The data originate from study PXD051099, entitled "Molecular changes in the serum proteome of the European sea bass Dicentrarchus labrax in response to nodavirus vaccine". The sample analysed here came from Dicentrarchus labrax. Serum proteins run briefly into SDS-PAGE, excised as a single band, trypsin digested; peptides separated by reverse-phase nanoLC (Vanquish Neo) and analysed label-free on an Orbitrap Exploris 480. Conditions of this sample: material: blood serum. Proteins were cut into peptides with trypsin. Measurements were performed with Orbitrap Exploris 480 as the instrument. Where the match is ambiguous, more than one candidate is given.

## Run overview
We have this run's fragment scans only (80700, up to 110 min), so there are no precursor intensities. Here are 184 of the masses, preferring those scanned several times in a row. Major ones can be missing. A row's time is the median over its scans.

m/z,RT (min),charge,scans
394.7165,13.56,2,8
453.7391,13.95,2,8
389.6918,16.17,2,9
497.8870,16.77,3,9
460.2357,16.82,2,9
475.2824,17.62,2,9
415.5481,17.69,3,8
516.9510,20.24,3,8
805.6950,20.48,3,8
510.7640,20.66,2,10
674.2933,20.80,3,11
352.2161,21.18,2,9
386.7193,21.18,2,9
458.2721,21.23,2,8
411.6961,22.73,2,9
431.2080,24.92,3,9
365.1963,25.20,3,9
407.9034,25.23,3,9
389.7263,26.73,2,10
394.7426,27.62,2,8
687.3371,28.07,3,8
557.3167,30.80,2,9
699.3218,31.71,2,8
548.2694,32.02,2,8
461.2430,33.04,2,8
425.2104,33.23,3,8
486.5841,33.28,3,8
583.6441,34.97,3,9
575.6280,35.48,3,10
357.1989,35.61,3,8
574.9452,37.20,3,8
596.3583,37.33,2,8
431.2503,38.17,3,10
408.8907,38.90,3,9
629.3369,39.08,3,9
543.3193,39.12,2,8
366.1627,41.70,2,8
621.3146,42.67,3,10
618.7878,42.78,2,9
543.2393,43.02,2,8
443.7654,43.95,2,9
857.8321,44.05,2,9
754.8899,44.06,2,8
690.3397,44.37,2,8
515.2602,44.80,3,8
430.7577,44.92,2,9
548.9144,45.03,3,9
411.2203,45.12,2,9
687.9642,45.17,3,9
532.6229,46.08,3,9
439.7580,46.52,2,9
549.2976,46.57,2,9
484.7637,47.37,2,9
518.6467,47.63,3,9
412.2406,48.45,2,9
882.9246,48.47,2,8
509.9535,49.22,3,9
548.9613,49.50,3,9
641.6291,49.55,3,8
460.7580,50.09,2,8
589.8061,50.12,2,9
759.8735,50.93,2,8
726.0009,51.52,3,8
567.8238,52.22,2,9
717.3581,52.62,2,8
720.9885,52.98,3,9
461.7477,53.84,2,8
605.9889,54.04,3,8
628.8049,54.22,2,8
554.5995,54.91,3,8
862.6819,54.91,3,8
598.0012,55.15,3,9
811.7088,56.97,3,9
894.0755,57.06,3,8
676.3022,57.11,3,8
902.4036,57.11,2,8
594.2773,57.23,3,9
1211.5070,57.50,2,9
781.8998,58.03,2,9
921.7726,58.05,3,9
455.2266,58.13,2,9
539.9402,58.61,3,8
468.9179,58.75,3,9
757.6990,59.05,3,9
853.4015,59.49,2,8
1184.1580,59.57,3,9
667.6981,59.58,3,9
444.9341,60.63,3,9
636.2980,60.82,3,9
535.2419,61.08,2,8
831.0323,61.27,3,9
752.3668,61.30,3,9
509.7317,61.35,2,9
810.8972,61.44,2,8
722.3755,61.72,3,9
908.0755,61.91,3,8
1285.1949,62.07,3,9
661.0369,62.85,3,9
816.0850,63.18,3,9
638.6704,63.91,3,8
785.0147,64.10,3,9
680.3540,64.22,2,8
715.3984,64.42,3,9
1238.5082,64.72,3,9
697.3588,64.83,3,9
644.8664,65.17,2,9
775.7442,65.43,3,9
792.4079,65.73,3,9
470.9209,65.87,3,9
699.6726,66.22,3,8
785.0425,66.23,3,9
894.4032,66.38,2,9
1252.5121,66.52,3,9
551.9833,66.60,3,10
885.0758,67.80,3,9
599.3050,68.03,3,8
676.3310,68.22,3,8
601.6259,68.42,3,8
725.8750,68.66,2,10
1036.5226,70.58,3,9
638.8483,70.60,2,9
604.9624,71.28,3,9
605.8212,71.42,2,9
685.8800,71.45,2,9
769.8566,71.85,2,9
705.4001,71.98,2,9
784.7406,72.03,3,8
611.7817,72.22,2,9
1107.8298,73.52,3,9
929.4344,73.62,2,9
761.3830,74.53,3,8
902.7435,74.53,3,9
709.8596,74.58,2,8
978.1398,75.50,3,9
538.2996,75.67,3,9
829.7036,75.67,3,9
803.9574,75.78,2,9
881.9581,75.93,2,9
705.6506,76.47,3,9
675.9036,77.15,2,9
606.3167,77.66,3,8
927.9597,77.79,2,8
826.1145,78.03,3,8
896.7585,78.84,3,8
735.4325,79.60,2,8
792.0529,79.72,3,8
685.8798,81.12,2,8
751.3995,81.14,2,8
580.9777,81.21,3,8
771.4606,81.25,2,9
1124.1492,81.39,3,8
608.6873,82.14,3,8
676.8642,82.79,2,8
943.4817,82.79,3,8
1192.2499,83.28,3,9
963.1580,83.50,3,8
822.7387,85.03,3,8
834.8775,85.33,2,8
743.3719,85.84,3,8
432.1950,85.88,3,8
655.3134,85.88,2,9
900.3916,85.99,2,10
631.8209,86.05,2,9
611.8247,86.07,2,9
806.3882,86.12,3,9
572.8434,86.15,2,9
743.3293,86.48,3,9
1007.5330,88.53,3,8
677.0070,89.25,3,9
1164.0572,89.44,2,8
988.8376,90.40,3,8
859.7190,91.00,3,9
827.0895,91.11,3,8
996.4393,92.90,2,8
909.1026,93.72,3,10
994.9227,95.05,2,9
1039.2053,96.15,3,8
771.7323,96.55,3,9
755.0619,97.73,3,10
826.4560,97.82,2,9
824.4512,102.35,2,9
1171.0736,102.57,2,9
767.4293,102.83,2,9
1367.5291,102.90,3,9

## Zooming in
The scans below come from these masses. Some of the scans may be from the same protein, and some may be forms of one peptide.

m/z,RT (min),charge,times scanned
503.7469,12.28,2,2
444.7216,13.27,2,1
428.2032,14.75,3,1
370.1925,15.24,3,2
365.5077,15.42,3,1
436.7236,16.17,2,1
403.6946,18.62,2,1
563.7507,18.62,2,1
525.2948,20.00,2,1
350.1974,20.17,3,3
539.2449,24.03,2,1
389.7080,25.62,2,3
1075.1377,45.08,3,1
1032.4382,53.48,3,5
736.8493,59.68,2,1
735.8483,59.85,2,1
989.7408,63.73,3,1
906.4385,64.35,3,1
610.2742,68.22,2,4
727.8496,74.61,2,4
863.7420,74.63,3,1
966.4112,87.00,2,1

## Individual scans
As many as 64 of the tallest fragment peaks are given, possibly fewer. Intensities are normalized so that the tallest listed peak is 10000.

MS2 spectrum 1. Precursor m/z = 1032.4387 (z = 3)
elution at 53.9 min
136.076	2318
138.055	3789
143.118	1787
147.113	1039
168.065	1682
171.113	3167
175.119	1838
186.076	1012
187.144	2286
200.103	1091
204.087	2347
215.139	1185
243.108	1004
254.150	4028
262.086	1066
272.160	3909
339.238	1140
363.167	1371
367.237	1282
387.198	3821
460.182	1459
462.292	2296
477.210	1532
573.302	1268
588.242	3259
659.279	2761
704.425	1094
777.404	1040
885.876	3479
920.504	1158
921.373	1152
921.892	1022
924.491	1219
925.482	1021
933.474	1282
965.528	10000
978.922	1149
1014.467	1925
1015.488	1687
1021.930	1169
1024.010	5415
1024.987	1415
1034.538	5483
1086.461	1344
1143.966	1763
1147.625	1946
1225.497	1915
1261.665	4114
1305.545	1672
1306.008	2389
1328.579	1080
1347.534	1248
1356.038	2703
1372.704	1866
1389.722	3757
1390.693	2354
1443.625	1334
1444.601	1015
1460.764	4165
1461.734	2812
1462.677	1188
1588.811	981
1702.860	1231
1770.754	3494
Ions assigned: 147.113 y(1) | 777.404 y(6) | 1328.579 y(10) | 1770.754 y(14) | 885.876 y(14)++ | 1021.930 y(17)++ | 1086.461 y(18)++ | 1143.966 y(19)++ | 1225.497 y(20)++ | 1356.038 y(22)++ | 171.113 b(2) | 272.160 b(3) | 1347.534 y(22)-NH3++ | 254.150 b(3)-H2O | 367.237 b(4)-H2O | 143.118 a(2) | 136.076 Imm-Y
Top hit: VATITC(cam)YDESNAPTEDEC(cam)DFTC(cam)VNRK, probability 90%
From: trypsin (cfi, A0A8C4H1E1)
Looks chimeric with: QAYNQAQNINTDEITTLK, charge 2, m/z 1033.01; its peaks: 200.103 b(2) | 363.167 b(3) | 462.292 y(4) | 477.210 b(4) | 1034.538 y(9) | 1147.625 y(10) | 1261.665 y(11) | 1389.722 y(12) | 1460.764 y(13) | 1588.811 y(14) | 1702.860 y(15)

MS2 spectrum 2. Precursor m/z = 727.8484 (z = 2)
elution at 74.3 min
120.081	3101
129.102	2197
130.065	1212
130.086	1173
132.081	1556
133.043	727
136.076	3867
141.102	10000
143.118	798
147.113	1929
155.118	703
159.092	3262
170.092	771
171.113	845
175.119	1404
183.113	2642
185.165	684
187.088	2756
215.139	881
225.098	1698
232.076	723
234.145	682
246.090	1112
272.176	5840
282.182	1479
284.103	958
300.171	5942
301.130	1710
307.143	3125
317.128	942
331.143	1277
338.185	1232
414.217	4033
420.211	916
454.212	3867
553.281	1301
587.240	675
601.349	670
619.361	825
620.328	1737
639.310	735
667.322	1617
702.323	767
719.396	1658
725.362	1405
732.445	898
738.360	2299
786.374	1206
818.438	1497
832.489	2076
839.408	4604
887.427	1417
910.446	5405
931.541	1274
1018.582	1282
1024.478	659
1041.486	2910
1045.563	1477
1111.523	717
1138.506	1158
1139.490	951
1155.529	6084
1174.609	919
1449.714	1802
Ions assigned: 147.113 y(1) | 307.143 y(2) | 454.212 y(3) | 553.281 y(4) | 667.322 y(5) | 738.360 y(6) | 839.408 y(7) | 420.211 y(7)++ | 910.446 y(8) | 1041.486 y(9) | 1155.529 y(10) | 300.171 b(2) | 414.217 b(3) | 129.102 y(1)-H2O | 130.086 y(1)-NH3 | 1138.506 y(10)-NH3 | 272.176 a(2) | 246.090 internal-NM | 301.130 internal-WN | 317.128 internal-NMA | 120.081 Imm-F | 133.043 Imm-C(cam) | 159.092 Imm-W
Top hit: LWNMATANVFC(cam)K, probability 99%
From: trypsin (cfi, A0A8C4H1E1)
Looks chimeric with: EGSYSVIVSIGESK, charge 2, m/z 727.87; its peaks: 234.145 y(2) | 620.328 y(6) | 719.396 y(7) | 931.541 y(9) | 1018.582 y(10)

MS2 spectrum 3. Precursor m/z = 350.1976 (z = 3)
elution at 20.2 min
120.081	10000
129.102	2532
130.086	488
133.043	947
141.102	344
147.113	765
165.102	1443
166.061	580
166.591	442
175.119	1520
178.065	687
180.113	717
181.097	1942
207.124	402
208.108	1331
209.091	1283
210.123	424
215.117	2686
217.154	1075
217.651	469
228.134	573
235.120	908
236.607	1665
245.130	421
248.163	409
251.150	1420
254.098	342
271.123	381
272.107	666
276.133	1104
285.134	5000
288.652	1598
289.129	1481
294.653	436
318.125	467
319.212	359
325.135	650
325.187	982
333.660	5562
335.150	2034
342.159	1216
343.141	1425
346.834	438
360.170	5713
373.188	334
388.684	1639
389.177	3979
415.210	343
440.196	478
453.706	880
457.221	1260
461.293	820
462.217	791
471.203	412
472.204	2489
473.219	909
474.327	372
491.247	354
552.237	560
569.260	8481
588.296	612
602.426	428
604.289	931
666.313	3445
Ions assigned: 147.113 y(1) | 248.163 y(2) | 491.247 y(4) | 588.296 y(5) | 294.653 y(5)++ | 251.150 b(2) | 461.293 b(4) | 129.102 y(1)-H2O | 130.086 y(1)-NH3
Top hit: LHPLPENTK, probability 90%
From: trypsin (cfi, A0A8C4H1E1)

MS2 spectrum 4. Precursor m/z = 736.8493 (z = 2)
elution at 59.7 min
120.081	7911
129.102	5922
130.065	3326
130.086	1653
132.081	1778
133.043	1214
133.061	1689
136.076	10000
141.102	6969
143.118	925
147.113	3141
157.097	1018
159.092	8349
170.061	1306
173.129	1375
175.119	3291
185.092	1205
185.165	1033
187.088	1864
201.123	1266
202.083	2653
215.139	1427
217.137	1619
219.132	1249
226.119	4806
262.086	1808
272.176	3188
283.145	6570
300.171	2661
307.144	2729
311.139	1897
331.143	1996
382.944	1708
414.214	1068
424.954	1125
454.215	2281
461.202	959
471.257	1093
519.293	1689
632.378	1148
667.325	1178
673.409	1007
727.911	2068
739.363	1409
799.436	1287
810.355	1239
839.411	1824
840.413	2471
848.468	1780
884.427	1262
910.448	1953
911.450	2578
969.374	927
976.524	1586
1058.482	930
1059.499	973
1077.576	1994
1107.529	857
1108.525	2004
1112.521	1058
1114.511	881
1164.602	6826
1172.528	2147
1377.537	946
Ions assigned: 147.113 y(1) | 307.144 y(2) | 454.215 y(3) | 667.325 y(5) | 839.411 y(7) | 910.448 y(8) | 300.171 b(2) | 414.214 b(3) | 129.102 y(1)-H2O | 130.086 y(1)-NH3 | 1107.529 y(10)-CH4SO | 272.176 a(2) | 120.081 Imm-F | 133.043 Imm-C(cam) | 159.092 Imm-W | 840.413 y(7) iso1 | 911.450 y(8) iso1 | 1108.525 y(10)-CH4SO iso1
Top hit: LWNM(ox)ATANVFC(cam)K picked at isotope +2, probability 98%
From: trypsin (cfi, A0A8C4H1E1)

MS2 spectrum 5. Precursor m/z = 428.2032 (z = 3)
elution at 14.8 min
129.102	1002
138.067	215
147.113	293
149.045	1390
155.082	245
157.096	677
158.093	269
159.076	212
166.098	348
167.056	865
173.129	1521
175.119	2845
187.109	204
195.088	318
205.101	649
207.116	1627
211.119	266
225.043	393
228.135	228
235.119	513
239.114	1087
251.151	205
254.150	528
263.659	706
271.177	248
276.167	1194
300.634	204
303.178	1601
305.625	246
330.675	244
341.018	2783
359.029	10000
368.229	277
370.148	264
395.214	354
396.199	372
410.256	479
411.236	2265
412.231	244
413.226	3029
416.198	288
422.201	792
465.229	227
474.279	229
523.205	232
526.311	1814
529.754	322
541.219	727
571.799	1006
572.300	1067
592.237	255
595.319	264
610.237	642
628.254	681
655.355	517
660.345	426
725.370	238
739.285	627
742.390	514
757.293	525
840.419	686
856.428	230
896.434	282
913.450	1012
Ions assigned: 175.119 y(1) | 276.167 y(2) | 413.226 y(3) | 207.116 y(3)++ | 526.311 y(4) | 263.659 y(4)++ | 655.355 y(5) | 742.390 y(6) | 856.428 y(7) | 913.450 y(8) | 239.114 b(2) | 541.219 b(5) | 628.254 b(6) | 757.293 b(7) | 158.093 y(1)-NH3 | 395.214 y(3)-H2O | 396.199 y(3)-NH3 | 523.205 b(5)-H2O | 610.237 b(6)-H2O | 305.625 b(6)-H2O++ | 739.285 b(7)-H2O | 211.119 a(2) | 422.201 parent-H2O+++
Top hit: HTMGNSEIHTR, probability 99%
From: trypsin (cfi, A0A8C4H1E1)

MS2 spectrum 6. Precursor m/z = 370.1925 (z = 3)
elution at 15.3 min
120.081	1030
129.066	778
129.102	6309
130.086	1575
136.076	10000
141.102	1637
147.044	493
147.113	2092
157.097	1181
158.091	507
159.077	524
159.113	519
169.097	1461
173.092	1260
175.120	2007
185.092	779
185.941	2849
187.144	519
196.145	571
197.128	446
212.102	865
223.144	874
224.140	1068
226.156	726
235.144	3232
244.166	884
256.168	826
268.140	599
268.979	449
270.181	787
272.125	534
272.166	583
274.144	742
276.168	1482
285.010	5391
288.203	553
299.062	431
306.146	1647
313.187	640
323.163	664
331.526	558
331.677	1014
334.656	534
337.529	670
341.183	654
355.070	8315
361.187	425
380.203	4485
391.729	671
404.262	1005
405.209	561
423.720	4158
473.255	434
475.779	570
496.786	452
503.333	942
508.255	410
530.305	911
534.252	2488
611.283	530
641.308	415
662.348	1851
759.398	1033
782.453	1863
Ions assigned: 175.120 y(1) | 276.168 y(2) | 405.209 y(3) | 534.252 y(4) | 662.348 y(5) | 331.677 y(5)++ | 759.398 y(6) | 380.203 y(6)++ | 423.720 y(7)++ | 473.255 y(8)++ | 158.091 y(1)-NH3 | 323.163 y(5)-NH3++ | 235.144 a(2) | 313.187 internal-SPK | 136.076 Imm-Y
Top hit: YVSPKEETR, probability 99%
From: trypsin (cfi, A0A8C4H1E1)

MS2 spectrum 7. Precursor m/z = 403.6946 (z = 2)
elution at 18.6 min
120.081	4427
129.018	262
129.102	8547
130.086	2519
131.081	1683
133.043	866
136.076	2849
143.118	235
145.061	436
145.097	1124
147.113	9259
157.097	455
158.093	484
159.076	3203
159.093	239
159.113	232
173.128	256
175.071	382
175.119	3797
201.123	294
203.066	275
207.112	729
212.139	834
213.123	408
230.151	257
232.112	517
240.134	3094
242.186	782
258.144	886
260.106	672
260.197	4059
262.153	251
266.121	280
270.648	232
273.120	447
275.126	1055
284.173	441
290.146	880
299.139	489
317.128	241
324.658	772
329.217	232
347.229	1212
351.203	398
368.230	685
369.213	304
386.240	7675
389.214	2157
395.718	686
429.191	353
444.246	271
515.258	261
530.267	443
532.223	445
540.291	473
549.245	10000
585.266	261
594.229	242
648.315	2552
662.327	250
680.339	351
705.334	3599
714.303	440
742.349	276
Ions assigned: 175.119 y(1) | 290.146 y(2) | 389.214 y(3) | 549.245 y(4) | 275.126 y(4)++ | 648.315 y(5) | 324.658 y(5)++ | 705.334 y(6) | 159.076 b(2) | 258.144 b(3) | 158.093 y(1)-NH3 | 273.120 y(2)-NH3 | 532.223 y(4)-NH3 | 266.121 y(4)-H2O++ | 240.134 b(3)-H2O | 131.081 a(2) | 230.151 a(3) | 317.128 internal-GVC(cam) | 133.043 Imm-C(cam)
Top hit: TGVC(cam)VDR, probability 99%
From: trypsin (cfi, A0A8C4H1E1)

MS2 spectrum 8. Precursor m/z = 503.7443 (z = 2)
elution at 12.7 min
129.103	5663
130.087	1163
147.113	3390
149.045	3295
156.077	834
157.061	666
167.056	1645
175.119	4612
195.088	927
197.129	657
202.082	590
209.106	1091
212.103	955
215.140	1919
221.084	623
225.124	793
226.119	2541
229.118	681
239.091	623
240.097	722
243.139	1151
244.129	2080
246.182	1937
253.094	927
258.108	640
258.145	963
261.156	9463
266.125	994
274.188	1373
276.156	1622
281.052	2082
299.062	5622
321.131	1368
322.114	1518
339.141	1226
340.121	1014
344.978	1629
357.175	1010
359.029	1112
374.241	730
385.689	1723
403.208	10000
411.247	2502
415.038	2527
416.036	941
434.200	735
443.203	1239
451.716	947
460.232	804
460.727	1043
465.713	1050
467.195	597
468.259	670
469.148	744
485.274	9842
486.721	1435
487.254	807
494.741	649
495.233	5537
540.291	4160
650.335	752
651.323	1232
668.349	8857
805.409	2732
Ions assigned: 175.119 y(1) | 274.188 y(2) | 411.247 y(3) | 540.291 y(4) | 668.349 y(5) | 805.409 y(6) | 403.208 y(6)++ | 460.232 y(7)++ | 202.082 b(2) | 339.141 b(3) | 650.335 y(5)-H2O | 651.323 y(5)-NH3 | 451.716 y(7)-NH3++ | 321.131 b(3)-H2O | 322.114 b(3)-NH3 | 494.741 parent-H2O++ | 495.233 parent-NH3++
Top hit: SNHQEHVR, probability 99%
From: trypsin (cfi, A0A8C4H1E1)

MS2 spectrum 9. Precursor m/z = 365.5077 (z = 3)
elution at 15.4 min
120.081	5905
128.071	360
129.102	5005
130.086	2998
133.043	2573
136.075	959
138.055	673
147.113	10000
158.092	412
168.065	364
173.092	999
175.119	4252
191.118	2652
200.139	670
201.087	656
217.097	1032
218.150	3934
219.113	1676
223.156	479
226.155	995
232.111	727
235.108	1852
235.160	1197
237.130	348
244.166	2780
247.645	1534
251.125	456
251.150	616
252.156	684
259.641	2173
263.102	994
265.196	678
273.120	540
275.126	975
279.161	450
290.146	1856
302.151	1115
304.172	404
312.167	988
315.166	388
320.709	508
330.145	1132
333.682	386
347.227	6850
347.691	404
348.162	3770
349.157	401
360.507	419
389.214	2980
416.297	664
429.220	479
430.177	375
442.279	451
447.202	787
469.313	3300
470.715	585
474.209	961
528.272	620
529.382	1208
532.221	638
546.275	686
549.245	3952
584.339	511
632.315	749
Compared with scan 7, the neutral mass is about 288.13 Da heavier. The peaks in common include that scan's y(1), y(2), y(3), y(4) and y(4)++. Shifted by that mass: that scan's b(2) to 447.202 (b(4) here), b(3) to 546.275 (b(5) here).
Ions assigned: 175.119 y(1) | 290.146 y(2) | 389.214 y(3) | 549.245 y(4) | 275.126 y(4)++ | 447.202 b(4) | 546.275 b(5) | 158.092 y(1)-NH3 | 273.120 y(2)-NH3 | 532.221 y(4)-NH3 | 430.177 b(4)-NH3 | 133.043 a(1)
Top hit: C(cam)KTGVC(cam)VDR, probability 98%
From: trypsin (cfi, A0A8C4H1E1)

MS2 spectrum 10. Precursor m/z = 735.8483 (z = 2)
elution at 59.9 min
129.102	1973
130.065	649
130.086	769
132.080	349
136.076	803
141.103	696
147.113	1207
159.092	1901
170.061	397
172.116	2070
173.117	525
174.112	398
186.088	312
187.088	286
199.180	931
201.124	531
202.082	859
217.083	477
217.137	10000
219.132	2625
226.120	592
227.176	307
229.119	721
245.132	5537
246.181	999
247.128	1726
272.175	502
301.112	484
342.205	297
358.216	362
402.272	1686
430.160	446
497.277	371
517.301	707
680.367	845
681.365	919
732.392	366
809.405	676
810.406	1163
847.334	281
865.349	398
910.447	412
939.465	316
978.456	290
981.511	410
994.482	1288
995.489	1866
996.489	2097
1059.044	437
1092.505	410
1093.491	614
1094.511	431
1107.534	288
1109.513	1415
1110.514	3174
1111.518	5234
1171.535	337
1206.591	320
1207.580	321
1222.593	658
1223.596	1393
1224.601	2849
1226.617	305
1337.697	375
Compared with scan 2, the neutral mass is about 16.00 Da heavier. Recurring here: that scan's y(1) and y(8). Shifted by that mass: scan 2's y(10) to 1171.535.
Ions assigned: 147.113 y(1) | 910.447 y(8) | 1171.535 y(10) | 129.102 y(1)-H2O | 130.086 y(1)-NH3 | 272.175 a(2) | 159.092 Imm-W
Top hit: LWNM(ox)ATANVFC(cam)K, probability 90%
From: trypsin (cfi, A0A8C4H1E1)

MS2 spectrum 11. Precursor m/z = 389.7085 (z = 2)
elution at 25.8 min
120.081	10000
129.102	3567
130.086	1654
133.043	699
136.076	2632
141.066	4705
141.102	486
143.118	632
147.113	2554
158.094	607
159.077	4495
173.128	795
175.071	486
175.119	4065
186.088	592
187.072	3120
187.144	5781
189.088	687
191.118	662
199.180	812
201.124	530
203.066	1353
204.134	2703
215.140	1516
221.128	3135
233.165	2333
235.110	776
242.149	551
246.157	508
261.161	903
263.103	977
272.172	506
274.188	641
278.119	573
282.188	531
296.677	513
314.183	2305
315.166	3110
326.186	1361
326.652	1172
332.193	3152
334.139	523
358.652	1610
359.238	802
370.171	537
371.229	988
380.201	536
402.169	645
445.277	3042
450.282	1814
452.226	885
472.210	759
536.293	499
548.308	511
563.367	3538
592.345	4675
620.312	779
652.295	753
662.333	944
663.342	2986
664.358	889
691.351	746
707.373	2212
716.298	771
Ions assigned: 147.113 y(1) | 204.134 y(2) | 332.193 y(3) | 445.277 y(4) | 592.345 y(5) | 296.677 y(5)++ | 707.373 y(6) | 187.072 b(2) | 334.139 b(3) | 129.102 y(1)-H2O | 130.086 y(1)-NH3 | 314.183 y(3)-H2O | 315.166 y(3)-NH3 | 159.077 a(2) | 120.081 Imm-F
Top hit: ADFIQGK, probability 99%
From: trypsin (cfi, A0A8C4H1E1)

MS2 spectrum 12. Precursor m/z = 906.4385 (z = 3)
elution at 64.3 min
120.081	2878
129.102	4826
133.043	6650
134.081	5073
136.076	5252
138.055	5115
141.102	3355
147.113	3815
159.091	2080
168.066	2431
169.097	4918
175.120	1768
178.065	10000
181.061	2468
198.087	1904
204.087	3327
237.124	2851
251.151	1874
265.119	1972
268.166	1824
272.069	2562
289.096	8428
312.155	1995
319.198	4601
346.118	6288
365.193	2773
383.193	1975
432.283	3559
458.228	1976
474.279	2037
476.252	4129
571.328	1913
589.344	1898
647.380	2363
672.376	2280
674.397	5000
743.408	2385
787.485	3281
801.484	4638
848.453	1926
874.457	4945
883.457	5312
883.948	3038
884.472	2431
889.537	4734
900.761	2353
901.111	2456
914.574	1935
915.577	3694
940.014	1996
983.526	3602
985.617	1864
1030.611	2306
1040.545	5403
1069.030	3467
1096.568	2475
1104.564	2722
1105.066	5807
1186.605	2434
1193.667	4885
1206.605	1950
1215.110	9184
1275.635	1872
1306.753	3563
Ions assigned: 147.113 y(1) | 474.279 y(4) | 674.397 y(6) | 787.485 y(7) | 915.577 y(8) | 1030.611 y(9) | 1193.667 y(10) | 1306.753 y(11) | 883.457 y(15)++ | 940.014 y(16)++ | 983.526 y(17)++ | 1040.545 y(18)++ | 1105.066 y(19)++ | 1186.605 y(20)++ | 1215.110 y(21)++ | 289.096 b(2) | 346.118 b(3) | 129.102 y(1)-H2O | 874.457 y(15)-H2O++ | 1096.568 y(19)-NH3++ | 1206.605 y(21)-NH3++ | 272.069 b(2)-NH3 | 133.043 a(1) | 900.761 parent-NH3+++ | 136.076 Imm-Y
Top hit: C(cam)QGYENSLAEC(cam)VIYDKISLGNRK, probability 99%
From: trypsin (cfi, A0A8C4H1E1)

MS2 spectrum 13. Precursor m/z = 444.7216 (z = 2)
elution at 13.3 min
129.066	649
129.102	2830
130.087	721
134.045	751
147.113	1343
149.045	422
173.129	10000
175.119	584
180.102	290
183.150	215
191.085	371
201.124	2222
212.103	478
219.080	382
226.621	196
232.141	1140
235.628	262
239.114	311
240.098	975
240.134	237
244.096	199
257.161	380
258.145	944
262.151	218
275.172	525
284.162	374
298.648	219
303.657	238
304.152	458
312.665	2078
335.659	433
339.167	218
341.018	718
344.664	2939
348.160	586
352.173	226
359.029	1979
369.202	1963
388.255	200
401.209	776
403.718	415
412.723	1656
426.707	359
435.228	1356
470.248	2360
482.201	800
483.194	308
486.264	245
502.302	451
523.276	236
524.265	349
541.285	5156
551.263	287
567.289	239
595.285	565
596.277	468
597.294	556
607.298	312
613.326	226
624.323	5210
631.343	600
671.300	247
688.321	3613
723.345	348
Ions assigned: 175.119 y(1) | 232.141 y(2) | 369.202 y(3) | 470.248 y(4) | 235.628 y(4)++ | 541.285 y(5) | 688.321 y(6) | 344.664 y(6)++ | 401.209 y(7)++ | 201.124 b(2) | 348.160 b(3) | 352.173 y(3)-NH3 | 226.621 y(4)-H2O++ | 523.276 y(5)-H2O | 624.323 y(6)-CH4SO | 671.300 y(6)-NH3 | 312.665 y(6)-CH4SO++ | 335.659 y(6)-H2O++ | 284.162 b(3)-CH4SO | 173.129 a(2) | 412.723 parent-CH4SO++ | 191.085 internal-M(ox)A-CO | 219.080 internal-M(ox)A | 239.114 internal-TH
Top hit: SLM(ox)ATHGR, probability 99%
From: trypsin (cfi, A0A8C4H1E1)

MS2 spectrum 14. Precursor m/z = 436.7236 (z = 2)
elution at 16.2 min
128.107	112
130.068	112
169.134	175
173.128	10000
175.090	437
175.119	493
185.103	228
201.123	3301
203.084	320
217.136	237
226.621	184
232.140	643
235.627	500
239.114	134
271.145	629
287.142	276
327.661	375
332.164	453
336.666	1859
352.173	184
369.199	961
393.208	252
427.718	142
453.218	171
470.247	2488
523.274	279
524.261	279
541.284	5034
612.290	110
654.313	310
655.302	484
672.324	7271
Compared with scan 13, the neutral mass is about 16.00 Da lighter. Recurring here: scan 13's b(2), y(1), y(2), y(3), y(4), y(4)++ and y(5). Moved by the same mass, divided by the ion's charge: that scan's b(3) to 332.164, y(6) to 672.324, y(6)++ to 336.666, y(7)++ to 393.208.
Ions assigned: 175.119 y(1) | 232.140 y(2) | 369.199 y(3) | 470.247 y(4) | 235.627 y(4)++ | 541.284 y(5) | 271.145 y(5)++ | 672.324 y(6) | 336.666 y(6)++ | 393.208 y(7)++ | 201.123 b(2) | 332.164 b(3) | 352.173 y(3)-NH3 | 453.218 y(4)-NH3 | 226.621 y(4)-H2O++ | 523.274 y(5)-H2O | 524.261 y(5)-NH3 | 654.313 y(6)-H2O | 655.302 y(6)-NH3 | 327.661 y(6)-H2O++ | 173.128 a(2) | 427.718 parent-H2O++ | 175.090 internal-MA-CO | 203.084 internal-MA | 239.114 internal-TH
Top hit: SLMATHGR, probability 99%
From: trypsin (cfi, A0A8C4H1E1)

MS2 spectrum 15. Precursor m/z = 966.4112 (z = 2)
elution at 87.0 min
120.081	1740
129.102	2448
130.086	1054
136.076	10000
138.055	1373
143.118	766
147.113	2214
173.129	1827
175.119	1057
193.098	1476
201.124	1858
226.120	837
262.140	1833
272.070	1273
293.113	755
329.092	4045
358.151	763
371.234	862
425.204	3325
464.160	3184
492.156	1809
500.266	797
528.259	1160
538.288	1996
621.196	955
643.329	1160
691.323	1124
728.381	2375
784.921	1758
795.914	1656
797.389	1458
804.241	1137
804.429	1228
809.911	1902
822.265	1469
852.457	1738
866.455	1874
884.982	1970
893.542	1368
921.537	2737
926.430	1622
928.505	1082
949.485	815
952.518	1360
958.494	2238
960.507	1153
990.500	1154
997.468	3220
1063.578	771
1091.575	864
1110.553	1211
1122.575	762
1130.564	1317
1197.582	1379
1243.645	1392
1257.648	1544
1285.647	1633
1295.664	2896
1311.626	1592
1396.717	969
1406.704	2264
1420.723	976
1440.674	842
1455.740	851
Ions assigned: 147.113 y(1) | 262.140 y(2) | 425.204 y(3) | 538.288 y(4) | 797.389 y(6) | 926.430 y(7) | 997.468 y(8) | 1110.553 y(9) | 1197.582 y(10) | 1311.626 y(11) | 1440.674 y(12) | 272.070 b(2) | 329.092 b(3) | 492.156 b(4) | 621.196 b(5) | 129.102 y(1)-H2O | 130.086 y(1)-NH3 | 464.160 a(4) | 136.076 Imm-Y
Top hit: C(cam)Q(-nh3)GYENSLAEC(cam)VIYDK, probability 75%
From: trypsin (cfi, A0A8C4H1E1), if the peptide is right

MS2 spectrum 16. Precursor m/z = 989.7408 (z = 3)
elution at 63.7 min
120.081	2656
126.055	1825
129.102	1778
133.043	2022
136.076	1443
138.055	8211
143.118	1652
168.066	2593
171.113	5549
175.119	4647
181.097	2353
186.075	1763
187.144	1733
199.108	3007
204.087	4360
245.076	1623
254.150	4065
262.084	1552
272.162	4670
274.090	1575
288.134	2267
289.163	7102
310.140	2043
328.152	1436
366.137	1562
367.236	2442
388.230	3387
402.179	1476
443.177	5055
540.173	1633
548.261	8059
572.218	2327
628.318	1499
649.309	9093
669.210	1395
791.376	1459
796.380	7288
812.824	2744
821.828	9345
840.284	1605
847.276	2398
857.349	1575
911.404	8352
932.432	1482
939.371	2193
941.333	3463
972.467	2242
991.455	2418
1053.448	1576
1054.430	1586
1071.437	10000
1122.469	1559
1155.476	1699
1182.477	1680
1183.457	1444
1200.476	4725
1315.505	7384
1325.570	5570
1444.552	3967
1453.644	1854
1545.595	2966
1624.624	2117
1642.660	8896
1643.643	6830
Compared with scan 1, this peptide measures about 128.09 Da lighter. Recurring here: that scan's b(2) and b(3). Shifted by that mass, divided by the ion's charge: that scan's y(6) to 649.309 (y(5) here), y(10) to 1200.476 (y(9) here), y(14) to 1642.660 (y(13) here), y(14)++ to 821.828 (y(13)++ here).
Ions assigned: 175.119 y(1) | 289.163 y(2) | 388.230 y(3) | 548.261 y(4) | 649.309 y(5) | 796.380 y(6) | 911.404 y(7) | 1071.437 y(8) | 1200.476 y(9) | 1315.505 y(10) | 1444.552 y(11) | 1545.595 y(12) | 1642.660 y(13) | 821.828 y(13)++ | 857.349 y(14)++ | 171.113 b(2) | 272.162 b(3) | 1053.448 b(9) | 1325.570 b(12) | 1182.477 y(9)-H2O | 1183.457 y(9)-NH3 | 1624.624 y(13)-H2O | 812.824 y(13)-H2O++ | 254.150 b(3)-H2O | 367.236 b(4)-H2O | 628.318 b(6)-H2O | 791.376 b(7)-H2O | 1122.469 b(10)-H2O | 143.118 a(2) | 181.097 internal-PT-H2O | 199.108 internal-PT | 245.076 internal-DE | 262.084 internal-TC(cam) | 310.140 internal-PTE-H2O | 328.152 internal-PTE | 443.177 internal-PTED | 540.173 internal-TC(cam)YD | 572.218 internal-PTEDE | 120.081 Imm-F | 133.043 Imm-C(cam) | 136.076 Imm-Y
Top hit: VATITC(cam)YDESNAPTEDEC(cam)DFTC(cam)VNR, probability 99%
From: trypsin (cfi, A0A8C4H1E1)

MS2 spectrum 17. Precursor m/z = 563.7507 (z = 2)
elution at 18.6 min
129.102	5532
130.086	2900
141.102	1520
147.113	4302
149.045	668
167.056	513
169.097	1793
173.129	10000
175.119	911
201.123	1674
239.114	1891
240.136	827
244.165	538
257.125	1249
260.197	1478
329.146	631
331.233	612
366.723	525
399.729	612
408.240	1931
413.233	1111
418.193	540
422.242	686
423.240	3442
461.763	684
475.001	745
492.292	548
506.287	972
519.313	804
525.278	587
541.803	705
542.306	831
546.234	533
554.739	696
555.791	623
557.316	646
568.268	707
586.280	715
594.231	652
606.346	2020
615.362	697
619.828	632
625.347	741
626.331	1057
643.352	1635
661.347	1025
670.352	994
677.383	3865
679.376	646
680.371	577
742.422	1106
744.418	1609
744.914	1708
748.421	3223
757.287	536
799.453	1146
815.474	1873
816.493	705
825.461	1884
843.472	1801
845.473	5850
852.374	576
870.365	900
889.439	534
Ions assigned: 257.125 y(2) | 586.280 y(5) | 239.114 b(2) | 757.287 b(7) | 870.365 b(8) | 568.268 y(5)-H2O | 852.374 b(8)-H2O | 554.739 parent-H2O++
Top hit: HTMGNSEIHT, probability 45%
From: trypsin (cfi, A0A8C4H1E1), if the peptide is right

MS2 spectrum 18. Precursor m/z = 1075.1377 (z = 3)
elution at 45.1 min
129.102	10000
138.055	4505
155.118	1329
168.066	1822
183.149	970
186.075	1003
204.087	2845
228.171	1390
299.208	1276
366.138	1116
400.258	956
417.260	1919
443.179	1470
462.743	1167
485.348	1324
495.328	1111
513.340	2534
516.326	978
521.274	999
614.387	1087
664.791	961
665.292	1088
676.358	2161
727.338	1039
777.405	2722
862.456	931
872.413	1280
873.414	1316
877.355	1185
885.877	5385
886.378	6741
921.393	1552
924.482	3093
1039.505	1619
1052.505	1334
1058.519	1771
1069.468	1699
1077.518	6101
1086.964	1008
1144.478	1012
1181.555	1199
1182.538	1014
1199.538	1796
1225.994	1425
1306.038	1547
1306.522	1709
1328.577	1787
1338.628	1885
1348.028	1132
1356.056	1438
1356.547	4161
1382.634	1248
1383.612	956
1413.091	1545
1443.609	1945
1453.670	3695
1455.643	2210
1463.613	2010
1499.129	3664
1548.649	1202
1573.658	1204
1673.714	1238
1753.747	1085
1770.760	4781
Against scan 1, this peptide measures about 128.10 Da heavier. Recurring here: scan 1's y(6), y(10), y(14), y(14)++ and y(22)++. Moved by the same mass: that scan's b(2) to 299.208 (b(3) here), b(3) to 400.258 (b(4) here).
Ions assigned: 417.260 y(3) | 516.326 y(4) | 676.358 y(5) | 777.405 y(6) | 924.482 y(7) | 462.743 y(7)++ | 1039.505 y(8) | 1199.538 y(9) | 1328.577 y(10) | 664.791 y(10)++ | 1443.609 y(11) | 1673.714 y(13) | 1770.760 y(14) | 885.877 y(14)++ | 921.393 y(15)++ | 1356.056 y(22)++ | 228.171 b(2) | 299.208 b(3) | 400.258 b(4) | 513.340 b(5) | 614.387 b(6) | 1052.505 b(9) | 1181.555 b(10) | 1382.634 b(12) | 1453.670 b(13) | 727.338 b(13)++ | 129.102 y(1)-H2O | 1753.747 y(14)-NH3 | 877.355 y(14)-NH3++ | 495.328 b(5)-H2O | 485.348 a(5) | 1069.468 parent-NH3+++ | 443.179 internal-PTED | 665.292 y(10)++ iso1 | 886.378 y(14)++ iso1 | 1356.547 y(22)++ iso1
Top hit: KVATITC(cam)YDESNAPTEDEC(cam)DFTC(cam)VNRK, probability 99%
From: trypsin (cfi, A0A8C4H1E1)

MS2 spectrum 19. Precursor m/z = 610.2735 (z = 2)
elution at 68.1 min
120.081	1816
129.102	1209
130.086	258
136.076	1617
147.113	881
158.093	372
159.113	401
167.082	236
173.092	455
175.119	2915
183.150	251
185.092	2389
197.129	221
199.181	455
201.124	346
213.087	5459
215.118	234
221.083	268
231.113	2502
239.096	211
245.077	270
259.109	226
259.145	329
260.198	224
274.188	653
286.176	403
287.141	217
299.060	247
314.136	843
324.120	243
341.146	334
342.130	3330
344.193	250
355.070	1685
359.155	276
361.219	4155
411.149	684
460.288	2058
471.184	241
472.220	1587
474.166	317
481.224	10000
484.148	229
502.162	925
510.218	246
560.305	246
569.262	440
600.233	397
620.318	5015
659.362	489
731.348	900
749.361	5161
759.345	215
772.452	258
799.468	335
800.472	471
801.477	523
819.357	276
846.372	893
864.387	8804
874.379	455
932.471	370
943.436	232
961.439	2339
Ions assigned: 175.119 y(1) | 274.188 y(2) | 361.219 y(3) | 460.288 y(4) | 620.318 y(5) | 749.361 y(6) | 864.387 y(7) | 961.439 y(8) | 481.224 y(8)++ | 259.109 b(2) | 471.184 b(4) | 600.233 b(5) | 158.093 y(1)-NH3 | 344.193 y(3)-NH3 | 731.348 y(6)-H2O | 846.372 y(7)-H2O | 943.436 y(8)-H2O | 472.220 y(8)-H2O++ | 231.113 a(2) | 185.092 internal-PD-CO | 213.087 internal-PD | 245.077 internal-DE | 286.176 internal-VSV | 324.120 internal-PDE-H2O | 342.130 internal-PDE | 502.162 internal-PDEC(cam) | 120.081 Imm-F
Top hit: (pyro)-QFPDEC(cam)VSVR, probability 99%
From: trypsin (cfi, A0A8C4H1E1)

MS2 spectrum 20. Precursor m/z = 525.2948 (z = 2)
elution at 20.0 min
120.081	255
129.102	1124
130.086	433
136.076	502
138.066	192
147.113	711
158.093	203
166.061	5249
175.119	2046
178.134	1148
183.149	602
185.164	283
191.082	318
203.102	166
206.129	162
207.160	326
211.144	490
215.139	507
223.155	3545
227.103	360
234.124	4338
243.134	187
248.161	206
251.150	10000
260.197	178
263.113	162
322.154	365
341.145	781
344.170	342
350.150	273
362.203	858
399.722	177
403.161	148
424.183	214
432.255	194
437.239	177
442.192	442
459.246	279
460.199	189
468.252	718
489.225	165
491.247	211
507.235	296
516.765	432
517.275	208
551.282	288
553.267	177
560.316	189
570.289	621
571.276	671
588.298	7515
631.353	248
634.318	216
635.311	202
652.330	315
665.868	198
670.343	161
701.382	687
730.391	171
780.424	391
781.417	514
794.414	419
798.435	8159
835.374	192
Ions assigned: 147.113 y(1) | 248.161 y(2) | 362.203 y(3) | 491.247 y(4) | 588.298 y(5) | 701.382 y(6) | 798.435 y(7) | 399.722 y(7)++ | 468.252 y(8)++ | 251.150 b(2) | 129.102 y(1)-H2O | 130.086 y(1)-NH3 | 570.289 y(5)-H2O | 571.276 y(5)-NH3 | 780.424 y(7)-H2O | 459.246 y(8)-H2O++ | 223.155 a(2) | 183.149 internal-PL-CO | 211.144 internal-PL | 227.103 internal-PE | 341.145 internal-PEN | 437.239 internal-PLPE | 442.192 internal-PENT | 551.282 internal-PLPEN | 652.330 internal-PLPENT
Top hit: LHPLPENTK picked at isotope +1, probability 99%
From: trypsin (cfi, A0A8C4H1E1)

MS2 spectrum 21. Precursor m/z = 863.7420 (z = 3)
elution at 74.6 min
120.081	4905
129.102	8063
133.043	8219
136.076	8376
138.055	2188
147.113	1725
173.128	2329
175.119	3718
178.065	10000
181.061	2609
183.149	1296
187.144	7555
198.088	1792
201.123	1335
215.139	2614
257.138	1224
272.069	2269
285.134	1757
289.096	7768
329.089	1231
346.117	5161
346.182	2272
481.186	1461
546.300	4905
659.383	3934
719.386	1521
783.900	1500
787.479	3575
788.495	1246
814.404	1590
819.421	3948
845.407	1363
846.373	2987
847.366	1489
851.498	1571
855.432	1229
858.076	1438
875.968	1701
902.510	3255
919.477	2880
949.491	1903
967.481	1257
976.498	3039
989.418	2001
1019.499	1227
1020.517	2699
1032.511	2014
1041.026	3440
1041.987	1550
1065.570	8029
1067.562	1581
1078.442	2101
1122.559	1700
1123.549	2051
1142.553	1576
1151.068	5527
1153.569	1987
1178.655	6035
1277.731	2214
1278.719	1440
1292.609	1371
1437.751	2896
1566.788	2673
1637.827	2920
Against scan 12, this peptide measures about 128.09 Da lighter. The peaks in common include scan 12's b(2) and b(3). Shifted by that mass: that scan's y(4) to 346.182 (y(3) here), y(6) to 546.300 (y(5) here), y(7) to 659.383 (y(6) here), y(8) to 787.479 (y(7) here), y(9) to 902.510 (y(8) here).
Ions assigned: 175.119 y(1) | 346.182 y(3) | 546.300 y(5) | 659.383 y(6) | 787.479 y(7) | 902.510 y(8) | 1065.570 y(9) | 1178.655 y(10) | 1277.731 y(11) | 1437.751 y(12) | 719.386 y(12)++ | 1566.788 y(13) | 783.900 y(13)++ | 1637.827 y(14) | 819.421 y(14)++ | 875.968 y(15)++ | 919.477 y(16)++ | 976.498 y(17)++ | 1041.026 y(18)++ | 1122.559 y(19)++ | 1151.068 y(20)++ | 289.096 b(2) | 346.117 b(3) | 967.481 y(17)-H2O++ | 1032.511 y(18)-NH3++ | 1142.553 y(20)-NH3++ | 272.069 b(2)-NH3 | 329.089 b(3)-NH3 | 133.043 a(1) | 858.076 parent-NH3+++ | 173.128 internal-SL-CO | 201.123 internal-SL | 136.076 Imm-Y
Top hit: C(cam)QGYENSLAEC(cam)VIYDKISLGNR, probability 99%
From: trypsin (cfi, A0A8C4H1E1)

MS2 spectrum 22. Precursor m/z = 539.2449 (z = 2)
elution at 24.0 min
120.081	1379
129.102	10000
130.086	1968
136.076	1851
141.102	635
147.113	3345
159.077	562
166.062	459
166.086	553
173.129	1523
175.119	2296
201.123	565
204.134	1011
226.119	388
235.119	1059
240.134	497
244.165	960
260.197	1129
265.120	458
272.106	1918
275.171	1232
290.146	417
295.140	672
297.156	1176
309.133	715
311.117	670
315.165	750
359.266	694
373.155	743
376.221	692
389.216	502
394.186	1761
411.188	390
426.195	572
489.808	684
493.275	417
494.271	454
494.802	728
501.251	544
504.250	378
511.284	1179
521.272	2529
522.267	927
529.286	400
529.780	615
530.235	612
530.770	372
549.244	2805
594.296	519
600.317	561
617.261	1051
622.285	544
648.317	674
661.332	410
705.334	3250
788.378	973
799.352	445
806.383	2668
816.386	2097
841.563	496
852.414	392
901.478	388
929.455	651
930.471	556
Compared with scan 9, this peptide measures about 17.03 Da lighter. Recurring here: scan 9's y(1), y(2), y(3) and y(4).
Ions assigned: 175.119 y(1) | 290.146 y(2) | 389.216 y(3) | 549.244 y(4) | 648.317 y(5) | 705.334 y(6) | 806.383 y(7) | 272.106 b(2) | 373.155 b(3) | 788.378 y(7)-H2O | 530.235 parent-H2O++
Top hit: C(pyrocam)KTGVC(cam)VDR, probability 75%
From: trypsin (cfi, A0A8C4H1E1), if the peptide is right

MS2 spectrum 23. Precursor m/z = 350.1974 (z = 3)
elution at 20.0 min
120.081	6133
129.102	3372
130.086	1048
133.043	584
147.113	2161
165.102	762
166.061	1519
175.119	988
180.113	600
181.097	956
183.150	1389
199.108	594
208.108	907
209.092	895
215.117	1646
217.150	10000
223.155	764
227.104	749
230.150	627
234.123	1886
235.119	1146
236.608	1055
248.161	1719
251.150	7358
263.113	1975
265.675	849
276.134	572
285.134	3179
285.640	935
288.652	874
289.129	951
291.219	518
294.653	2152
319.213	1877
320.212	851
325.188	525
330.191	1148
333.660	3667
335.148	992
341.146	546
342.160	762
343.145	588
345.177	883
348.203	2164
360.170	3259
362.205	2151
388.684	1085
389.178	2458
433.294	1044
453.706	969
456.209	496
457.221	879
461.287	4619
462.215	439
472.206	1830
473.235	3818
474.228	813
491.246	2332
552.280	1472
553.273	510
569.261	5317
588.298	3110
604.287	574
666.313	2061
The same precursor as scan 3 and at about the same time. The peaks in common include scan 3's b(2), b(4), y(1), y(2), y(4), y(5) and y(5)++.
Ions assigned: 147.113 y(1) | 248.161 y(2) | 362.205 y(3) | 491.246 y(4) | 588.298 y(5) | 294.653 y(5)++ | 251.150 b(2) | 348.203 b(3) | 461.287 b(4) | 129.102 y(1)-H2O | 130.086 y(1)-NH3 | 230.150 y(2)-H2O | 345.177 y(3)-NH3 | 473.235 y(4)-H2O | 330.191 b(3)-H2O | 223.155 a(2) | 320.212 a(3) | 433.294 a(4) | 341.146 internal-PEN
Top hit: LHPLPENTK, probability 99%
From: trypsin (cfi, A0A8C4H1E1)

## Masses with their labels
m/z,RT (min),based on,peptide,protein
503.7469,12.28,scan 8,SNHQEHVR,cfi
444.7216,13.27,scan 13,SLM(ox)ATHGR,cfi
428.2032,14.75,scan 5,HTMGNSEIHTR,cfi
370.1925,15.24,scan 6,YVSPKEETR,cfi
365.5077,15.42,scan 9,C(cam)KTGVC(cam)VDR,cfi
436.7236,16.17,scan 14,SLMATHGR,cfi
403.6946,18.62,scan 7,TGVC(cam)VDR,cfi
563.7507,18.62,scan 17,HTMGNSEIHT (only a guess),"cfi, if the peptide is right"
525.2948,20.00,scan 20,LHPLPENTK picked at isotope +1,cfi
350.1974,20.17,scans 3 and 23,LHPLPENTK,cfi
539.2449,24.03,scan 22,C(pyrocam)KTGVC(cam)VDR (uncertain),"cfi, if the peptide is right"
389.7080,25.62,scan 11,ADFIQGK,cfi
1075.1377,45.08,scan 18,KVATITC(cam)YDESNAPTEDEC(cam)DFTC(cam)VNRK,cfi
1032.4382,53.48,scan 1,VATITC(cam)YDESNAPTEDEC(cam)DFTC(cam)VNRK,cfi
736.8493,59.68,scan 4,LWNM(ox)ATANVFC(cam)K picked at isotope +2,cfi
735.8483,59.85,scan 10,LWNM(ox)ATANVFC(cam)K,cfi
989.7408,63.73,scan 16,VATITC(cam)YDESNAPTEDEC(cam)DFTC(cam)VNR,cfi
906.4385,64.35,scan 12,C(cam)QGYENSLAEC(cam)VIYDKISLGNRK,cfi
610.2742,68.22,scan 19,(pyro)-QFPDEC(cam)VSVR,cfi
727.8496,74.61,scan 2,LWNMATANVFC(cam)K,cfi
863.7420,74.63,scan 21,C(cam)QGYENSLAEC(cam)VIYDKISLGNR,cfi
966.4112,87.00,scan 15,C(cam)Q(-nh3)GYENSLAEC(cam)VIYDK (uncertain),"cfi, if the peptide is right"

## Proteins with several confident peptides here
- Scans 1, 2, 3, 4, 5, 6, 7, 8, 9, 10, 11, 12, 13, 14, 16, 18, 19, 20, 21 and 23: 15 peptides of trypsin (cfi, A0A8C4H1E1). These scans cover residues 180-191, 202-275, 308-316 and 336-372 of its 651 residues. Scans 15, 17 and 22 may belong here too.